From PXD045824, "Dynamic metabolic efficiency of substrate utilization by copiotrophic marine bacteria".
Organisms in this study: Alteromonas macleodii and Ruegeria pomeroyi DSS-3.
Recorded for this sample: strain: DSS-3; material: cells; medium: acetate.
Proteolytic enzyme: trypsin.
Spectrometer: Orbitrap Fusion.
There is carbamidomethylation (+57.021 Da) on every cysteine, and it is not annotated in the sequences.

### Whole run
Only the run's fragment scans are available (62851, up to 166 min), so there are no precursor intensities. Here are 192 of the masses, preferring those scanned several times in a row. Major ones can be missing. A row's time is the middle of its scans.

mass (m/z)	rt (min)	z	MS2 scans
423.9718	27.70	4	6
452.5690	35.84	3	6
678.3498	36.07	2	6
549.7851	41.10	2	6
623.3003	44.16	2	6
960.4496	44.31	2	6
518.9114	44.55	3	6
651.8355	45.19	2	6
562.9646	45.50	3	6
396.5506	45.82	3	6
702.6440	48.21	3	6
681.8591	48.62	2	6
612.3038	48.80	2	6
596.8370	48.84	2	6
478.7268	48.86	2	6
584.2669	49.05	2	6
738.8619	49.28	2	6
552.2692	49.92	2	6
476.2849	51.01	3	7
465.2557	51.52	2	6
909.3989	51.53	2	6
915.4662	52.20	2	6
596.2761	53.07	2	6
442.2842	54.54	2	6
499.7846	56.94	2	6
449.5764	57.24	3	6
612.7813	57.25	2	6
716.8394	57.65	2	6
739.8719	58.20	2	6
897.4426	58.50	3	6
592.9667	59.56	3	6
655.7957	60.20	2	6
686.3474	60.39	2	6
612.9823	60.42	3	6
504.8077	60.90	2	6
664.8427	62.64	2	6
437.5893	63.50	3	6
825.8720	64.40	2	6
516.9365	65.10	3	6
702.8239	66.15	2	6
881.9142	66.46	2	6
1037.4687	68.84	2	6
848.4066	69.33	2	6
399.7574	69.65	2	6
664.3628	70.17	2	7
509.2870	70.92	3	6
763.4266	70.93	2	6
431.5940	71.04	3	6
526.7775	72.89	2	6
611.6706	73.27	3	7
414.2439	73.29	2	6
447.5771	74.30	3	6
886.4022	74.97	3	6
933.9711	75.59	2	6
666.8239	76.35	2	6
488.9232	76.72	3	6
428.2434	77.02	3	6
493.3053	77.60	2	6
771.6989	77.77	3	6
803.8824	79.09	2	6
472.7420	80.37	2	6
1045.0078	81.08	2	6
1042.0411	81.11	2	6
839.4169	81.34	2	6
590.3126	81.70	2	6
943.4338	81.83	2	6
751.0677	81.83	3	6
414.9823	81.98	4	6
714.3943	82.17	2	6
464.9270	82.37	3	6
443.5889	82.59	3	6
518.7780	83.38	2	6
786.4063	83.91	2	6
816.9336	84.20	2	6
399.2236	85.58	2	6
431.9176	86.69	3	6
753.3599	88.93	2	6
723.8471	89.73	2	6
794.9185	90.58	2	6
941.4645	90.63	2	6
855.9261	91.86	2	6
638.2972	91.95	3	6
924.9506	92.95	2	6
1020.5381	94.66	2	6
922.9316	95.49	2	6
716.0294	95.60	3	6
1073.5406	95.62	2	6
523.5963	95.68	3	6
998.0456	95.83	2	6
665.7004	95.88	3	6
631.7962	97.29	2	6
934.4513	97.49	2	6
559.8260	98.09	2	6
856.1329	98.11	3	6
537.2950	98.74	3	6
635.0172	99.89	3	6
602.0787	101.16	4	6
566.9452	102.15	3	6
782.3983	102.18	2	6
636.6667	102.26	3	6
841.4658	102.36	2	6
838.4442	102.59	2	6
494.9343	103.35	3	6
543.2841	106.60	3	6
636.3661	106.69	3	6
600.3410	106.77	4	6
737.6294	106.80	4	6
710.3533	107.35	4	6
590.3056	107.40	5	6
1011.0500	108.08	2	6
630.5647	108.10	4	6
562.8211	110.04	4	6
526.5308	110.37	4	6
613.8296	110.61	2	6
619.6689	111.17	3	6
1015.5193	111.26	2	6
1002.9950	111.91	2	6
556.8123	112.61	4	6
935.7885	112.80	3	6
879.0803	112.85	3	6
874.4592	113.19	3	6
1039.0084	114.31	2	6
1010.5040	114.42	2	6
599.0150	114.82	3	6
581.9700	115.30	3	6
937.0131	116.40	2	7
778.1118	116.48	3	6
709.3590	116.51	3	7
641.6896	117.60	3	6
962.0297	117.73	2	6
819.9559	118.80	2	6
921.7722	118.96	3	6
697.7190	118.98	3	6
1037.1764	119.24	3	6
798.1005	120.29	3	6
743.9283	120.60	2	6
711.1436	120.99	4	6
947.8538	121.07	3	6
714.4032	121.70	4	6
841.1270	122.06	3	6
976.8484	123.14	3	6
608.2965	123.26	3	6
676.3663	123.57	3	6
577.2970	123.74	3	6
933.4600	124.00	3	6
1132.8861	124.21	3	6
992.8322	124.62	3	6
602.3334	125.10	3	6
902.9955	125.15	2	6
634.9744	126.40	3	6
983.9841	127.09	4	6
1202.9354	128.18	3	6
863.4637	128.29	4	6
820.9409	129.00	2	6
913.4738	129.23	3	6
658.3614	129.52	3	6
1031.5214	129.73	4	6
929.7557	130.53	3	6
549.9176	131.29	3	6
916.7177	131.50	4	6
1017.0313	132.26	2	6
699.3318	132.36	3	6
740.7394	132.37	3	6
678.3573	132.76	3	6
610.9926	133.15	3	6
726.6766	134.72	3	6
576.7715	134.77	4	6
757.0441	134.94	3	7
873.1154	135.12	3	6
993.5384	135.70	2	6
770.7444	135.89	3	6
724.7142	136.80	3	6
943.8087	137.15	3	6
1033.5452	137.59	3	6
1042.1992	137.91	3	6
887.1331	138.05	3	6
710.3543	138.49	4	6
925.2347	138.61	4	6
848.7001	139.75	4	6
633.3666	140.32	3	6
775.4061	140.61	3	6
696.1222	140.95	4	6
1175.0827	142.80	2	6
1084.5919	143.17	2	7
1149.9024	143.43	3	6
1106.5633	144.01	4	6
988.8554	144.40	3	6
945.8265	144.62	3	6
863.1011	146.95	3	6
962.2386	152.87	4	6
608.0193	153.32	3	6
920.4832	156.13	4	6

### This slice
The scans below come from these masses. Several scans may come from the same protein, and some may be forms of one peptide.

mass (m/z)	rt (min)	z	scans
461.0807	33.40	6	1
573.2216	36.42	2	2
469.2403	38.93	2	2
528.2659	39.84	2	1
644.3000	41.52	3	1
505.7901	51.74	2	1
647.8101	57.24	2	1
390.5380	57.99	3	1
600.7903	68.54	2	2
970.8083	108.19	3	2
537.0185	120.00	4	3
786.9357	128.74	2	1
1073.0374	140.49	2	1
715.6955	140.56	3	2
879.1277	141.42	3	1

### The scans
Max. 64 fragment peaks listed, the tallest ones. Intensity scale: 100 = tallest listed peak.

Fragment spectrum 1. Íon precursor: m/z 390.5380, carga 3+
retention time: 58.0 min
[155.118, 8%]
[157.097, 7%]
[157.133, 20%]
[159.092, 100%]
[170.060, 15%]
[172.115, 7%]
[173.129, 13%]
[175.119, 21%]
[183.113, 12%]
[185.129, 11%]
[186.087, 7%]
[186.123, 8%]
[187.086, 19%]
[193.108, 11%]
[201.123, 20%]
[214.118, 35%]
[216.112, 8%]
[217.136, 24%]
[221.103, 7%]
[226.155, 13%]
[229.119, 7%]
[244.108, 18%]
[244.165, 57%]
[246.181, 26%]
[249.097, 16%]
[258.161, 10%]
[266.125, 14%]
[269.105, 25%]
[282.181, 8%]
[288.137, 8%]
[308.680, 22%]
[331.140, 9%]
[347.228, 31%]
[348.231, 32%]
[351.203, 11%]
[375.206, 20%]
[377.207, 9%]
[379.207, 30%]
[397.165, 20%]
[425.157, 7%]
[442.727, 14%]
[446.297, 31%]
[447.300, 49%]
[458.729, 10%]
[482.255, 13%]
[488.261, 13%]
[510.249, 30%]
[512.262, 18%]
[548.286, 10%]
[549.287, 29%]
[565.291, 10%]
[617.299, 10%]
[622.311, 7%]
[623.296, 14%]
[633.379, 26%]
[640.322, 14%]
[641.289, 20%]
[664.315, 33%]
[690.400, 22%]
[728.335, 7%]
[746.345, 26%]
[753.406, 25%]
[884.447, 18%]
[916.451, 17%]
Proposed sequence: AGGVMLQHMPK with an M+1 precursor (99%)
Protein: Chaperonin, 33 kDa (hslO, Q5LWH7)
Peak labels:
- b3, 186.09
- y2-18, 226.16
- y2, 244.17
- y3, 375.21
- y6^2, 377.21
- y7^2, 442.73
- y4, 512.26
- y10^2, 549.29
- y5-17, 623.30
- y5, 640.32
- y6, 753.41
- y7, 884.45

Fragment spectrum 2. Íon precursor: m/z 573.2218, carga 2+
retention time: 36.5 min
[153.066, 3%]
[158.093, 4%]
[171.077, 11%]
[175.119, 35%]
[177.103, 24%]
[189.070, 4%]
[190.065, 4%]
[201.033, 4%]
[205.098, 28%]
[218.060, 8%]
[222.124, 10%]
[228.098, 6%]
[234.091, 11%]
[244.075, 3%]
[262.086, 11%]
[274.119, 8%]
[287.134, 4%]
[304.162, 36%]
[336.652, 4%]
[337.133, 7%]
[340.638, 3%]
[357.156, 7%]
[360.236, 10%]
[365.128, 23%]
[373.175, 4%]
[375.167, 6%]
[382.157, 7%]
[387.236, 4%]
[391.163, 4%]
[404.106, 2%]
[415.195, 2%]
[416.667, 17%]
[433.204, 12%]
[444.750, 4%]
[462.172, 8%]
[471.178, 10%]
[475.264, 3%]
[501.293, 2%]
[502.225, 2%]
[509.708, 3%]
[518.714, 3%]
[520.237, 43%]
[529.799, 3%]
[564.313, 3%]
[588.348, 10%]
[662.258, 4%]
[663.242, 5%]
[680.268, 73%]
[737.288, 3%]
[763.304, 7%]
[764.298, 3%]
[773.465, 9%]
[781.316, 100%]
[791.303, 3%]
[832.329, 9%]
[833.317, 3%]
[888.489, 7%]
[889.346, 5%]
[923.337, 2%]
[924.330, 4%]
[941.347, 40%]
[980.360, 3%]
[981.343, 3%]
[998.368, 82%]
Proposed sequence: FGCTCSEER (99%)
Protein: Chaperonin, 33 kDa (hslO, Q5LWH7)
Peak labels:
- y1-17, 158.09
- y1, 175.12
- a2, 177.10
- internal GC-28, 190.07
- b2, 205.10
- internal GC, 218.06
- internal CT-28, 234.09
- internal CT-18, 244.08
- internal CT, 262.09
- y2-17, 287.13
- y2, 304.16
- a3, 337.13
- y5^2, 340.64
- b3, 365.13
- y6-18^2, 382.16
- y6^2, 391.16
- y3-18, 415.20
- y3, 433.20
- y7-18^2, 462.17
- y7^2, 471.18
- y4-18, 502.23
- y4, 520.24
- y5-18, 662.26
- y5-17, 663.24
- y5, 680.27
- y6-18, 763.30
- y6, 781.32
- y7-18, 923.34
- y7, 941.35
- y8-18, 980.36
- y8-17, 981.34
- y8, 998.37
Likely interfering peptide: SGLDGKLDGKR, 2+, precursor 573.32. Ions: y3 360.24, b4 373.18, y4 475.26, y5 588.35, y7 773.47, y8 888.49

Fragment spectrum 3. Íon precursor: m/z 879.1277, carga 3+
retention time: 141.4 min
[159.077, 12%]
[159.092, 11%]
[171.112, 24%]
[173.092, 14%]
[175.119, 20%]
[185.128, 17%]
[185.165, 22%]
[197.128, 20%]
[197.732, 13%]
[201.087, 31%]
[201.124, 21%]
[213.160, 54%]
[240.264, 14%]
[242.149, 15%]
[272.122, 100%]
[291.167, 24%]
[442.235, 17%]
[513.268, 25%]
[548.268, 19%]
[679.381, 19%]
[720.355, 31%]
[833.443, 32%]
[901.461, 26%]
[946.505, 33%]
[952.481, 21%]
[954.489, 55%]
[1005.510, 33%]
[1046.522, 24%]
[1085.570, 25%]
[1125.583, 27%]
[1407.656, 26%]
Proposed sequence: no confident match

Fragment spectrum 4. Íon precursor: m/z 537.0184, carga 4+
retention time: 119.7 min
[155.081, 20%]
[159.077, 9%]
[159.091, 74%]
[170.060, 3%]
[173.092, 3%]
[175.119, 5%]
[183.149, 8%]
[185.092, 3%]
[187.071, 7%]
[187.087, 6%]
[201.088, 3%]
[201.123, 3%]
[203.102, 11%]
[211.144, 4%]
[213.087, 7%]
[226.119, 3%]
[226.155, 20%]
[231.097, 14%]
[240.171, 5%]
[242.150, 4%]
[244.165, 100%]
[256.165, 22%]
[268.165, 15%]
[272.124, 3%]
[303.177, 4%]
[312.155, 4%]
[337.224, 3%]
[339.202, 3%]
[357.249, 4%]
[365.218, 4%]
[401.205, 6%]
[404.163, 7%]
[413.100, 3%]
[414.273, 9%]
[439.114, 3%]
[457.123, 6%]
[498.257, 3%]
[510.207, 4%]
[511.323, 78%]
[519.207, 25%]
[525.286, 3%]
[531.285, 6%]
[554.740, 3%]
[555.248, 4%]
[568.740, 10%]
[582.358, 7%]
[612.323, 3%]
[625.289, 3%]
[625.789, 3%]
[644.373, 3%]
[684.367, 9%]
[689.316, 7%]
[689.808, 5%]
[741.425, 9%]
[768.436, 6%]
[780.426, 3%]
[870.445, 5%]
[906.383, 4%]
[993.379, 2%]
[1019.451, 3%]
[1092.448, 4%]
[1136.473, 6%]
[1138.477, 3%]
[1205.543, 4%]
Proposed sequence: not identified

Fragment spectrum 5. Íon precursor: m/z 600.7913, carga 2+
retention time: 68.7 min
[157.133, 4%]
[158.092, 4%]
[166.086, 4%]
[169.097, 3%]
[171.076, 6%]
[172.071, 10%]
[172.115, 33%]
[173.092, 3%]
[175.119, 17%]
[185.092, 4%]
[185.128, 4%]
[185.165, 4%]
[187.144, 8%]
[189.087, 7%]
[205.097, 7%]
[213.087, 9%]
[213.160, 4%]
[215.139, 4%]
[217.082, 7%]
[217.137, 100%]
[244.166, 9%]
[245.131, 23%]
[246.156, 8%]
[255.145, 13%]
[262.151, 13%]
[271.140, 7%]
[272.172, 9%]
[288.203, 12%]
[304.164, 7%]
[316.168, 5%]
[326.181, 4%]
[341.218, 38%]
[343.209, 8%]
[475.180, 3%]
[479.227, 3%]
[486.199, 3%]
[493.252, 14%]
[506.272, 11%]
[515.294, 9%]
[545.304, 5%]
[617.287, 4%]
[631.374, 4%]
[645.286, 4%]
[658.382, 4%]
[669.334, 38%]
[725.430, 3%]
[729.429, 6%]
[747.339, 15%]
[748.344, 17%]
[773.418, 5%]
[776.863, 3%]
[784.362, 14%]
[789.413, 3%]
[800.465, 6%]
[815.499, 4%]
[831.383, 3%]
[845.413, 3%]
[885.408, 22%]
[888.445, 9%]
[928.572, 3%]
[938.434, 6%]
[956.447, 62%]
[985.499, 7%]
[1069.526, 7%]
Proposed sequence: MIATDYYAPR (99%)
Protein: Chaperonin, 33 kDa (hslO, Q5LWH7)
Peak labels:
- internal IA-28, 157.13
- y1-17, 158.09
- internal AP, 169.10
- internal AT, 173.09
- y1, 175.12
- internal IA, 185.13
- internal TD-28, 189.09
- internal TD, 217.08
- a2, 217.14
- b2, 245.13
- y2-17, 255.15
- y2, 272.17
- b3, 316.17
- y3-17, 326.18
- y3, 343.21
- y4, 506.27
- y5, 669.33
- y6, 784.36
- y7, 885.41
- y8-18, 938.43
- y8, 956.45
- y9, 1069.53

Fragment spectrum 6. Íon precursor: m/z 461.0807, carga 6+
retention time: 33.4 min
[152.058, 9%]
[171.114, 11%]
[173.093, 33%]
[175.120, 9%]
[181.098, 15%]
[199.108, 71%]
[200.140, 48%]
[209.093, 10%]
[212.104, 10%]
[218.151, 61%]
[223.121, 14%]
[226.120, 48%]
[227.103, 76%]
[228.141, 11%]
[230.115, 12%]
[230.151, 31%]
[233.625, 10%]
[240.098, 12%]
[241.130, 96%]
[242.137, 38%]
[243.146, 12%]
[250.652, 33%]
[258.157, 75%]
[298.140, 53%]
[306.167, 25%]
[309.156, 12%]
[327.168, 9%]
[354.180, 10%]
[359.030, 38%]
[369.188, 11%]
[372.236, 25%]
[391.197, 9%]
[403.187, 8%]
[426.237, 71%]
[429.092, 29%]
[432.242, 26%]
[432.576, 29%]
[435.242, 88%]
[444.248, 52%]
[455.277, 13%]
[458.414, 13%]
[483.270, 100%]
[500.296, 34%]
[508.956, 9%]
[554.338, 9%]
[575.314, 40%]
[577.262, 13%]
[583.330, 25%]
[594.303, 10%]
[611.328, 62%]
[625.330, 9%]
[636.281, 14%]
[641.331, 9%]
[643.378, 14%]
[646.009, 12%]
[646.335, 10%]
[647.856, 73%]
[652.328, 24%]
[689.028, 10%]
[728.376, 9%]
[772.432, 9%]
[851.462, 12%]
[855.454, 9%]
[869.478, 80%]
Proposed sequence: no peptide assigned

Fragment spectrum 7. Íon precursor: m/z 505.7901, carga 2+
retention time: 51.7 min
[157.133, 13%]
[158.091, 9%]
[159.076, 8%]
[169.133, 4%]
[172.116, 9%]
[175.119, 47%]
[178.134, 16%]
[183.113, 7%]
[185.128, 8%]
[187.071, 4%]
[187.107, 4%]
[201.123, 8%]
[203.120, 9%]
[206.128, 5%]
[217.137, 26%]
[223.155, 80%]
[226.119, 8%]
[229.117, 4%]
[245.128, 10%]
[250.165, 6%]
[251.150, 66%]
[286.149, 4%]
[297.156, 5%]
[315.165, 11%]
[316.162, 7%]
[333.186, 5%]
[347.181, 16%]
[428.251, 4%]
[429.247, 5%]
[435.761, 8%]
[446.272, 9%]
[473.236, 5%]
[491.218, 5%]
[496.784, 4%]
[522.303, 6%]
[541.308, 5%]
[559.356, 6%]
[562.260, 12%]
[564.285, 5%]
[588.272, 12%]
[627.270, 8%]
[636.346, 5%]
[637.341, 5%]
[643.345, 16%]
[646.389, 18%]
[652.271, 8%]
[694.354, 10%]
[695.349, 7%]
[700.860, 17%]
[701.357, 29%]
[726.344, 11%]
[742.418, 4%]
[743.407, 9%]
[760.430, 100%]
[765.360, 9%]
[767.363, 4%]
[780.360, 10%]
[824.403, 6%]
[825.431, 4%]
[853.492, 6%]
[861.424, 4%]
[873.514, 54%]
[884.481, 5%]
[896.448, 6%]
Proposed sequence: HLNSILASR (99%)
Protein: ABC transporter, ATP-binding/permease protein (SPO1995, Q5LRX6)
Peak labels:
- internal LA-28, 157.13
- y1-17, 158.09
- internal AS, 159.08
- y1, 175.12
- internal SI-18, 183.11
- internal LA, 185.13
- internal SI, 201.12
- a2, 223.16
- b2, 251.15
- internal LNS-18, 297.16
- internal LNS, 315.17
- y3-17, 316.16
- y3, 333.19
- b3-18, 347.18
- y8-18^2, 428.25
- y4-17, 429.25
- y4, 446.27
- prec-18^2, 496.78
- y5, 559.36
- y6, 646.39
- y7-18, 742.42
- y7-17, 743.41
- y7, 760.43
- y8, 873.51

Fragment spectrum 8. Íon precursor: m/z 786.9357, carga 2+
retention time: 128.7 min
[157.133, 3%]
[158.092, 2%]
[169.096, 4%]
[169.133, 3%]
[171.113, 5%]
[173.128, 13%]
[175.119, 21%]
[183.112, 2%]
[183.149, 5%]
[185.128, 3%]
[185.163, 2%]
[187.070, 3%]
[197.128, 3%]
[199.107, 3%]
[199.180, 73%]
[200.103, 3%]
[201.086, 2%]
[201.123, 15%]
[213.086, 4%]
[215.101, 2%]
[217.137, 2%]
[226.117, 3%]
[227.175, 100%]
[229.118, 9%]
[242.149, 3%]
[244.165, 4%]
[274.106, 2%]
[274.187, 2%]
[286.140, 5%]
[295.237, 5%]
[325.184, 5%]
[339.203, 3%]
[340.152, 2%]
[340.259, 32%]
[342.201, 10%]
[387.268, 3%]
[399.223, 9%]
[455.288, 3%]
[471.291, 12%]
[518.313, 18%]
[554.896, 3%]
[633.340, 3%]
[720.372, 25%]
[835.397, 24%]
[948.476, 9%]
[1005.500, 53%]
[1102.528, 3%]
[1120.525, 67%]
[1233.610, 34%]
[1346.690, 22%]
Proposed sequence: LLLIDGLDSDMLVR (99%)
Protein: ABC transporter, ATP-binding/permease protein (SPO1995, Q5LRX6)
Peak labels:
- y1-17, 158.09
- internal GL, 171.11
- y1, 175.12
- a2, 199.18
- internal ID-28, 201.12
- b2, 227.18
- internal ID, 229.12
- y2, 274.19
- internal IDG, 286.14
- b3, 340.26
- internal LID, 342.20
- y3, 387.27
- internal LIDG, 399.22
- internal LLID, 455.29
- y4, 518.31
- y5, 633.34
- y6, 720.37
- y7, 835.40
- y8, 948.48
- y9, 1005.50
- y10-18, 1102.53
- y10, 1120.53
- y11, 1233.61
- y12, 1346.69

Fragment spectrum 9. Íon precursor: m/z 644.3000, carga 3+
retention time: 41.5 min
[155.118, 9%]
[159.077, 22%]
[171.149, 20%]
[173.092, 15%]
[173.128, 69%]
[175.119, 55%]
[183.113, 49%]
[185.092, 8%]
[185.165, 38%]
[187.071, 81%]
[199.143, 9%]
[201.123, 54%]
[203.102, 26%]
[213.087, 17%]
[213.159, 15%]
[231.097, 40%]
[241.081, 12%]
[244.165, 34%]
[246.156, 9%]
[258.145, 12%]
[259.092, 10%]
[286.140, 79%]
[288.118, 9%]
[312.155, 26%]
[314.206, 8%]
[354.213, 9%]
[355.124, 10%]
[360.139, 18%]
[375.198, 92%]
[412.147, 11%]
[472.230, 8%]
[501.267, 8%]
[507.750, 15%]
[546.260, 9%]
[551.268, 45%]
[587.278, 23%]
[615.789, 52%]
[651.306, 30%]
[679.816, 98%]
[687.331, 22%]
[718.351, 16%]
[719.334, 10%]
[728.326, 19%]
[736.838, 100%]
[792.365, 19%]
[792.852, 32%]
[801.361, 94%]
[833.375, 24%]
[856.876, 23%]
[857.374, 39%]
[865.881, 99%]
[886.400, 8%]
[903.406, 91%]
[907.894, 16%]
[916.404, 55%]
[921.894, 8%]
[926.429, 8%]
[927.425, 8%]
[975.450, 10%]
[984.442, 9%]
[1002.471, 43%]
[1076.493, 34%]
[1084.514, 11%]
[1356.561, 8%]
Proposed sequence: VTEENGAESAAERPDAER (90%)
Protein: ABC transporter, ATP-binding/permease protein (SPO1995, Q5LRX6)
Peak labels:
- internal SA, 159.08
- a2, 173.13
- y1, 175.12
- b2-18, 183.11
- internal PD-28, 185.09
- b2, 201.12
- internal TE-28, 203.10
- internal PD, 213.09
- internal TE, 231.10
- internal EE-18, 241.08
- internal EE, 259.09
- internal AES, 288.12
- b3-18, 312.16
- internal TEE, 360.14
- y3, 375.20
- y8^2, 472.23
- y9^2, 507.75
- y10^2, 551.27
- y5, 587.28
- y11^2, 615.79
- y12^2, 651.31
- y13^2, 679.82
- y14-17^2, 728.33
- y14^2, 736.84
- y15-17^2, 792.85
- y15^2, 801.36
- y16-18^2, 856.88
- y16-17^2, 857.37
- y16^2, 865.88
- y17-17^2, 907.89
- y17^2, 916.40
- y8-17, 926.43
- y8-17+i, 927.43
Likely interfering peptide: GEVVTDADEQPK, 2+, precursor 644.31. Ions: b2 187.07, y2 244.17, b3 286.14, y4 501.27, y6 687.33, y8 903.41, y9 1002.47

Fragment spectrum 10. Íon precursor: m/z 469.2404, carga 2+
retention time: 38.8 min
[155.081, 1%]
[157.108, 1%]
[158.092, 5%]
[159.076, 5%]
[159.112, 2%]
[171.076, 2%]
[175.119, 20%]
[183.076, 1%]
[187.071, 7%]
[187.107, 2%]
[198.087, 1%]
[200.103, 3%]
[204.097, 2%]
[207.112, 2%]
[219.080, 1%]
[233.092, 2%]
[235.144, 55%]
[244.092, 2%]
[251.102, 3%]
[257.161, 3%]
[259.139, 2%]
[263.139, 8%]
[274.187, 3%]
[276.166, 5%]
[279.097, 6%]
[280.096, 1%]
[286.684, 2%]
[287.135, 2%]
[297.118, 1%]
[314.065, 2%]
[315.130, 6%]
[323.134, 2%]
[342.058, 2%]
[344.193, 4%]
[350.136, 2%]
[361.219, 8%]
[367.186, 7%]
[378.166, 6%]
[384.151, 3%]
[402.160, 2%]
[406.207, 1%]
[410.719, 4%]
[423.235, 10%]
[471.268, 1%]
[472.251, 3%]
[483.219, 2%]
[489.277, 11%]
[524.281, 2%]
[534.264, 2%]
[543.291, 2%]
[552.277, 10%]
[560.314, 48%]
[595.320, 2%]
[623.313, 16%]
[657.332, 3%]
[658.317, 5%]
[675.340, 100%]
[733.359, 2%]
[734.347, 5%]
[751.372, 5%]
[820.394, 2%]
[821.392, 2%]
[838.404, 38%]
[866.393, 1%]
Proposed sequence: VYDAQSVR (99%)
Protein: Chaperonin, 33 kDa (hslO, Q5LWH7)
Peak labels:
- y1-18, 157.11
- y1-17, 158.09
- internal DA-28, 159.08
- internal SV-28, 159.11
- y1, 175.12
- internal DA, 187.07
- internal SV, 187.11
- internal AQ, 200.10
- a2, 235.14
- internal YD-28, 251.10
- y2-17, 257.16
- b2, 263.14
- y2, 274.19
- internal YD, 279.10
- internal AQS, 287.14
- internal DAQ, 315.13
- y3-17, 344.19
- internal YDA, 350.14
- y3, 361.22
- b3, 378.17
- internal DAQS, 402.16
- y4-18, 471.27
- y4-17, 472.25
- y4, 489.28
- y5-17, 543.29
- y5, 560.31
- y6-18, 657.33
- y6-17, 658.32
- y6, 675.34
- y7-18, 820.39
- y7, 838.40

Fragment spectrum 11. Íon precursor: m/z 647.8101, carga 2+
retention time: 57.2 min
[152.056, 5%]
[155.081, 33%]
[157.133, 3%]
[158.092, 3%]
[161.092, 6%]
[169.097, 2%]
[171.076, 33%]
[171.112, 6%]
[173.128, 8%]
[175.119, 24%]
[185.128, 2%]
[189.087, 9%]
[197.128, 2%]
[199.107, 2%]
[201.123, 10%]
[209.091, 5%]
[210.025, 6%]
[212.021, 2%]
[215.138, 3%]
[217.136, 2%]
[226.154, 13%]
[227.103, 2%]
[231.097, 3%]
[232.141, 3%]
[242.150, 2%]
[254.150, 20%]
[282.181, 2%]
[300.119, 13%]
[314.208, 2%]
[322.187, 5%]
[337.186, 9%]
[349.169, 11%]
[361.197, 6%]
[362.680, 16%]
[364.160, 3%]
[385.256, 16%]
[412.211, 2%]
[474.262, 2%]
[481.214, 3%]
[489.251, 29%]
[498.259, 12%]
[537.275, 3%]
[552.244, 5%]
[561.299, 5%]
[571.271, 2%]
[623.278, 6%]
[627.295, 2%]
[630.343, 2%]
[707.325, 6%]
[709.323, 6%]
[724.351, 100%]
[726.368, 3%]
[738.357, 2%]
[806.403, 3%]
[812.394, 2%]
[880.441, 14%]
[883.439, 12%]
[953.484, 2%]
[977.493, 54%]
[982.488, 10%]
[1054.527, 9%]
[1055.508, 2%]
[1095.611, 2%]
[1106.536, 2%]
Proposed sequence: STEPGVPEHWR (99%)
Protein: Chaperonin, 33 kDa (hslO, Q5LWH7)
Peak labels:
- internal PG, 155.08
- y1-17, 158.09
- a2, 161.09
- b2-18, 171.08
- y1, 175.12
- b2, 189.09
- internal VP, 197.13
- internal EP-28, 199.11
- internal EP-18, 209.09
- internal EP, 227.10
- internal TE, 231.10
- internal PGV, 254.15
- b3-18, 300.12
- y2, 361.20
- y5^2, 362.68
- internal PEH, 364.16
- y6^2, 412.21
- y8^2, 489.25
- y3, 498.26
- b6, 571.27
- y4, 627.30
- y5-17, 707.33
- y5, 724.35
- y7, 880.44
- y8, 977.49
- y9, 1106.54

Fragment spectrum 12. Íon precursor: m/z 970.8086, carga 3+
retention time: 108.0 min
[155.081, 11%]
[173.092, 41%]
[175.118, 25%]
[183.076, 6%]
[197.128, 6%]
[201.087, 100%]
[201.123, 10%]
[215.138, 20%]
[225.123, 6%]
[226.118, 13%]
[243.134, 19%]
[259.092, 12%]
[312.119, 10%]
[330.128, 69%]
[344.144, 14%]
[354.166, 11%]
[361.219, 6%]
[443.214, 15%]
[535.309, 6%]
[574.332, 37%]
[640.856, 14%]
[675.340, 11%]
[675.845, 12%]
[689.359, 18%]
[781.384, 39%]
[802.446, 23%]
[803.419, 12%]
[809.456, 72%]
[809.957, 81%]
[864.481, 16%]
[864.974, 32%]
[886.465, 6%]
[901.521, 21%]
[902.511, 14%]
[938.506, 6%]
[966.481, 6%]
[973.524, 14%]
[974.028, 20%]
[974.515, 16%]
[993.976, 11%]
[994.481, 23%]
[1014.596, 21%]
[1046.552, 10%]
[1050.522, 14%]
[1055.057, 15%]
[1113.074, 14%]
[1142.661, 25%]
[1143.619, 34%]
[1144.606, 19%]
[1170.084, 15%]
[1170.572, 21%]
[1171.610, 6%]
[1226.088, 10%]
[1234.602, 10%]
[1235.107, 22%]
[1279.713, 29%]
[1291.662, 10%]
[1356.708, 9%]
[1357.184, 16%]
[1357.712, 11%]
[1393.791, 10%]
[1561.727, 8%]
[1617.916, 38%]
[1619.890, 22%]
Proposed sequence: AEELEDDYAEQPGALHQLVLDNVSVR (99%)
Protein: ABC transporter, ATP-binding/permease protein (SPO1995, Q5LRX6)
Peak labels:
- internal PG, 155.08
- a2, 173.09
- y1, 175.12
- b2-18, 183.08
- b2, 201.09
- internal EL-28, 215.14
- internal EL-18, 225.12
- internal QP, 226.12
- internal EL, 243.13
- internal EE, 259.09
- b3-18, 312.12
- b3, 330.13
- y3, 361.22
- b4, 443.21
- y5, 574.33
- y6, 689.36
- y7, 802.45
- y15^2, 809.46
- y15^2+i, 809.96
- y16-18^2, 864.48
- y16-17^2, 864.97
- y8, 901.52
- y18^2, 973.52
- y18^2+i, 974.03
- y9, 1014.60
- y19-17^2, 1046.55
- y19^2, 1055.06
- y10, 1142.66
- y21^2, 1170.08
- y22^2, 1234.60
- y22^2+i, 1235.11
- y11, 1279.71
- y15, 1617.92

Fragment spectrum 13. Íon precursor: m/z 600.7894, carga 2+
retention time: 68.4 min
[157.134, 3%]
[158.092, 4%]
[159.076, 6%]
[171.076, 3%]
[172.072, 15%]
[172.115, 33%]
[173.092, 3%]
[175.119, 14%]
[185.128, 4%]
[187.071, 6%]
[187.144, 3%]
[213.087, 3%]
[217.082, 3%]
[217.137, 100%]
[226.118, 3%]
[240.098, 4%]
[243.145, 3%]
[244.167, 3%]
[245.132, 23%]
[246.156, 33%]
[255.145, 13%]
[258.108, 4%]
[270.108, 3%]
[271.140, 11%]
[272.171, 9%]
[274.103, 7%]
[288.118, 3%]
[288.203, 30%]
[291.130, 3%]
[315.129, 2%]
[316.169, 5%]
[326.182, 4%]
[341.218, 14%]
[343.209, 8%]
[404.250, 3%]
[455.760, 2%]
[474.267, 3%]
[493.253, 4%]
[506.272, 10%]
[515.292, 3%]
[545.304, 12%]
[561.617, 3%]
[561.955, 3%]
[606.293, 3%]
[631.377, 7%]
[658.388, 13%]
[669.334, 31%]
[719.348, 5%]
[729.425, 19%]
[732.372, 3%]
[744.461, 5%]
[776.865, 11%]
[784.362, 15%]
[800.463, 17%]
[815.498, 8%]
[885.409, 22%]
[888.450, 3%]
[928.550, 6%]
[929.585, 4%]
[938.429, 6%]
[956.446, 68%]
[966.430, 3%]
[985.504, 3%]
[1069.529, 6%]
The same precursor as scan 5 and at about the same time. The peaks in common include scan 5's y2, y3, y4, y5, y6, y7, y8 and y9.
Proposed sequence: MIATDYYAPR (99%)
Protein: Chaperonin, 33 kDa (hslO, Q5LWH7)
Peak labels:
- internal IA-28, 157.13
- y1-17, 158.09
- internal AT, 173.09
- y1, 175.12
- internal IA, 185.13
- internal TD, 217.08
- a2, 217.14
- b2, 245.13
- y2-17, 255.15
- internal ATD-18, 270.11
- y2, 272.17
- internal ATD, 288.12
- b3, 316.17
- y3-17, 326.18
- y3, 343.21
- y4, 506.27
- y5, 669.33
- y6, 784.36
- y7, 885.41
- y8-18, 938.43
- y8, 956.45
- y9, 1069.53
Likely interfering peptide: SGEQAALAADLR, 2+, precursor 601.31. Ions: b3 274.10, y2 288.20, y4 474.27, y5 545.30, y6 658.39, y7 729.43, y8 800.46

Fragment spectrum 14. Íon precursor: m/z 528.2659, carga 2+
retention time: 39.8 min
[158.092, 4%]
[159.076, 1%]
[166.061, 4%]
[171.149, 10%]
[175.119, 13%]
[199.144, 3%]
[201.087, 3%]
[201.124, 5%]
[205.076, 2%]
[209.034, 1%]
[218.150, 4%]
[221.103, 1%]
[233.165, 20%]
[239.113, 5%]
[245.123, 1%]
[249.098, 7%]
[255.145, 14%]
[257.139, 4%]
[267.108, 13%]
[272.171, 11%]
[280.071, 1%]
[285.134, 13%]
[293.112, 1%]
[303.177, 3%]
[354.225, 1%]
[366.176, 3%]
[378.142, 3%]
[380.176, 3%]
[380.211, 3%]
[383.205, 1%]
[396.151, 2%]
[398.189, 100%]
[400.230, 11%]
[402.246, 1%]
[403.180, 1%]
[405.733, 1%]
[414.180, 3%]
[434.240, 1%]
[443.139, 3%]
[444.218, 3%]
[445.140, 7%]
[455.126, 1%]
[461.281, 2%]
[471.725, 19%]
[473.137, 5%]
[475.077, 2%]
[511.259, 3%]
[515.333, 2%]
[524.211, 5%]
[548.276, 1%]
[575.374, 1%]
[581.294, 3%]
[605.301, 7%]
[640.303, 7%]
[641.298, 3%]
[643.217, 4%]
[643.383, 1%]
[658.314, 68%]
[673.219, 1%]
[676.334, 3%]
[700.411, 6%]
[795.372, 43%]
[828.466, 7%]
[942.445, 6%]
Proposed sequence: LFHEEQPR (99%)
Protein: Chaperonin, 33 kDa (hslO, Q5LWH7)
Peak labels:
- y1-17, 158.09
- y1, 175.12
- a2, 233.17
- internal HE-28, 239.11
- internal HE-18, 249.10
- y2-17, 255.15
- internal FH-28, 257.14
- internal HE, 267.11
- y2, 272.17
- internal FH, 285.13
- internal HEE-18, 378.14
- b3-18, 380.21
- y3-17, 383.21
- internal HEE, 396.15
- y6^2, 398.19
- y3, 400.23
- internal FHE, 414.18
- y7^2, 471.73
- y4-18, 511.26
- internal HEEQ, 524.21
- y5-18, 640.30
- y5, 658.31
- y6, 795.37
- y7, 942.45

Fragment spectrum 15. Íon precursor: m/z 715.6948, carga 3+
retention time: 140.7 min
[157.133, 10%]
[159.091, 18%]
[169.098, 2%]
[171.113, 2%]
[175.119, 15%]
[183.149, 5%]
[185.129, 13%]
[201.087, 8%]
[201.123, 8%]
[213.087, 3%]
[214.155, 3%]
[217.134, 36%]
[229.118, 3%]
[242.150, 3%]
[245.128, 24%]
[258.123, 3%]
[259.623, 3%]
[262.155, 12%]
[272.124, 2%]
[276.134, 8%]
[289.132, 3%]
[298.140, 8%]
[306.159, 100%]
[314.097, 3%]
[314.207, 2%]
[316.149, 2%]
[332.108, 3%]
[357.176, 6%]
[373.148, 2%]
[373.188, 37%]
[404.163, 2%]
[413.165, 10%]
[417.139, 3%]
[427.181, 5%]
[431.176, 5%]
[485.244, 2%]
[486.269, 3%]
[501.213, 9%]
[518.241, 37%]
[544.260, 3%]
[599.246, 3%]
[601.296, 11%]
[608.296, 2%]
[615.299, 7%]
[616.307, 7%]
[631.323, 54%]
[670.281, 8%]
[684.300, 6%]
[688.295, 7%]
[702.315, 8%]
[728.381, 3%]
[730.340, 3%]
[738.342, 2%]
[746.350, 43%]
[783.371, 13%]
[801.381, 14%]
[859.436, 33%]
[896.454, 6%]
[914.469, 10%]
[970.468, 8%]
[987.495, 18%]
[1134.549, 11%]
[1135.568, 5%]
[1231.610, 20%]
Proposed sequence: IAWDDTVLPFQLDLPDMR (99%)
Protein: Chaperonin, 33 kDa (hslO, Q5LWH7)
Peak labels:
- a2, 157.13
- immonium W, 159.09
- y1, 175.12
- b2, 185.13
- internal TV, 201.12
- internal PD, 213.09
- internal QL-28, 214.16
- internal PF-28, 217.13
- internal LD, 229.12
- internal QL, 242.15
- internal PF, 245.13
- internal AW, 258.12
- y4^2, 259.62
- internal FQ, 276.13
- y2-17, 289.13
- internal DTV-18, 298.14
- y2, 306.16
- internal DDT-18, 314.10
- internal TVL, 314.21
- internal DTV, 316.15
- internal DDT, 332.11
- internal QLD, 357.18
- internal AWD, 373.15
- internal PFQ, 373.19
- y3-17, 404.16
- internal WDD, 417.14
- internal DDTV, 431.18
- y8-18^2, 485.24
- internal LPFQ, 486.27
- y4-17, 501.21
- y4, 518.24
- internal PFQLD, 601.30
- y10^2, 616.31
- y5, 631.32
- b6-18, 684.30
- b6, 702.32
- y6, 746.35
- b7-18, 783.37
- b7, 801.38
- y7, 859.44
- b8-18, 896.45
- b8, 914.47
- y8-17, 970.47
- y8, 987.50
- y9, 1134.55
- y10, 1231.61

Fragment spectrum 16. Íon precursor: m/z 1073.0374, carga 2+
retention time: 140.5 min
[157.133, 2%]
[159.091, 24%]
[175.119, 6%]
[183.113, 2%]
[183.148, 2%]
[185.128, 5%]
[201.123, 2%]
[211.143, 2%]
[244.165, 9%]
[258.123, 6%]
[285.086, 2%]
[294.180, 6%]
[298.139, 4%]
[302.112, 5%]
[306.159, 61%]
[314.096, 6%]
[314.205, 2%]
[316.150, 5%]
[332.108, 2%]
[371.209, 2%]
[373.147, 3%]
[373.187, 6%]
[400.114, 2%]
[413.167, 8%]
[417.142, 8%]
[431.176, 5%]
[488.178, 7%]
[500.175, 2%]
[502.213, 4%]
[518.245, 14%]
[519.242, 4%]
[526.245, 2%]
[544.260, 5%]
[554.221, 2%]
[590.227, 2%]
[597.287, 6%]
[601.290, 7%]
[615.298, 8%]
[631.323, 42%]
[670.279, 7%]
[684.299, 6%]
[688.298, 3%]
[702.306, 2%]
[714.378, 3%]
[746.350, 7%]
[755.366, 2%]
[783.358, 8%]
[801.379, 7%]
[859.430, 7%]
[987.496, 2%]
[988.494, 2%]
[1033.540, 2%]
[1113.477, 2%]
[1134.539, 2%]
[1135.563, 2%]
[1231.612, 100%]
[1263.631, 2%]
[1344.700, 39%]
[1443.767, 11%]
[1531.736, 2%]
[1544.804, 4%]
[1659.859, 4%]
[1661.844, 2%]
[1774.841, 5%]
The same neutral mass as scan 15, in a different charge state and at about the same time. Recurring here: scan 15's y1, y2, y4, y5, y6, y7, y8 and y10.
Proposed sequence: IAWDDTVLPFQLDLPDMR (99%)
Protein: Chaperonin, 33 kDa (hslO, Q5LWH7)
Peak labels:
- a2, 157.13
- immonium W, 159.09
- y1, 175.12
- internal TV-18, 183.11
- internal LP-28, 183.15
- b2, 185.13
- internal TV, 201.12
- internal LP, 211.14
- internal AW, 258.12
- internal DTV-18, 298.14
- internal WD, 302.11
- y2, 306.16
- internal DDT-18, 314.10
- internal TVL, 314.21
- internal DTV, 316.15
- internal DDT, 332.11
- b3, 371.21
- internal PFQ, 373.19
- internal WDD, 417.14
- internal DDTV, 431.18
- internal AWDD, 488.18
- y4, 518.25
- y5, 631.32
- b6-18, 684.30
- b6, 702.31
- internal PFQLDL, 714.38
- y6, 746.35
- b7-18, 783.36
- b7, 801.38
- y7, 859.43
- y8, 987.50
- y8+i, 988.49
- y10, 1231.61
- y11, 1344.70
- y12, 1443.77
- y13, 1544.80
- y14, 1659.86
- y15, 1774.84

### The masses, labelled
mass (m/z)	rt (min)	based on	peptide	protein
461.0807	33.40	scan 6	unknown	-
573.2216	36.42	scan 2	FGCTCSEER	hslO
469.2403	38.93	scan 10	VYDAQSVR	hslO
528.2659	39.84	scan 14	LFHEEQPR	hslO
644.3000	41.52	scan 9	VTEENGAESAAERPDAER	ABC transporter, ATP-binding/permease protein (Q5LRX6)
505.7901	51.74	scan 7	HLNSILASR	ABC transporter, ATP-binding/permease protein (Q5LRX6)
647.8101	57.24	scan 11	STEPGVPEHWR	hslO
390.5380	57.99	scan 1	AGGVMLQHMPK with an M+1 precursor	hslO
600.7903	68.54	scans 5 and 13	MIATDYYAPR	hslO
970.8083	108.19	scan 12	AEELEDDYAEQPGALHQLVLDNVSVR	ABC transporter, ATP-binding/permease protein (Q5LRX6)
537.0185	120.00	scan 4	unknown	-
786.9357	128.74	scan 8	LLLIDGLDSDMLVR	ABC transporter, ATP-binding/permease protein (Q5LRX6)
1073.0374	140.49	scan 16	IAWDDTVLPFQLDLPDMR	hslO
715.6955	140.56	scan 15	IAWDDTVLPFQLDLPDMR	hslO
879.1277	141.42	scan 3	unknown	-

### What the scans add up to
- Scans 1, 2, 5, 10, 11, 13, 14, 15 and 16: 7 peptides of Chaperonin, 33 kDa (hslO, Q5LWH7). These scans cover residues 7-24, 83-92, 174-195 and 253-277 of its 326 residues.
- Scans 7, 8, 9 and 12: 4 peptides of ABC transporter, ATP-binding/permease protein (SPO1995, Q5LRX6). These scans cover residues 308-342, 492-505 and 561-578 of its 601 residues.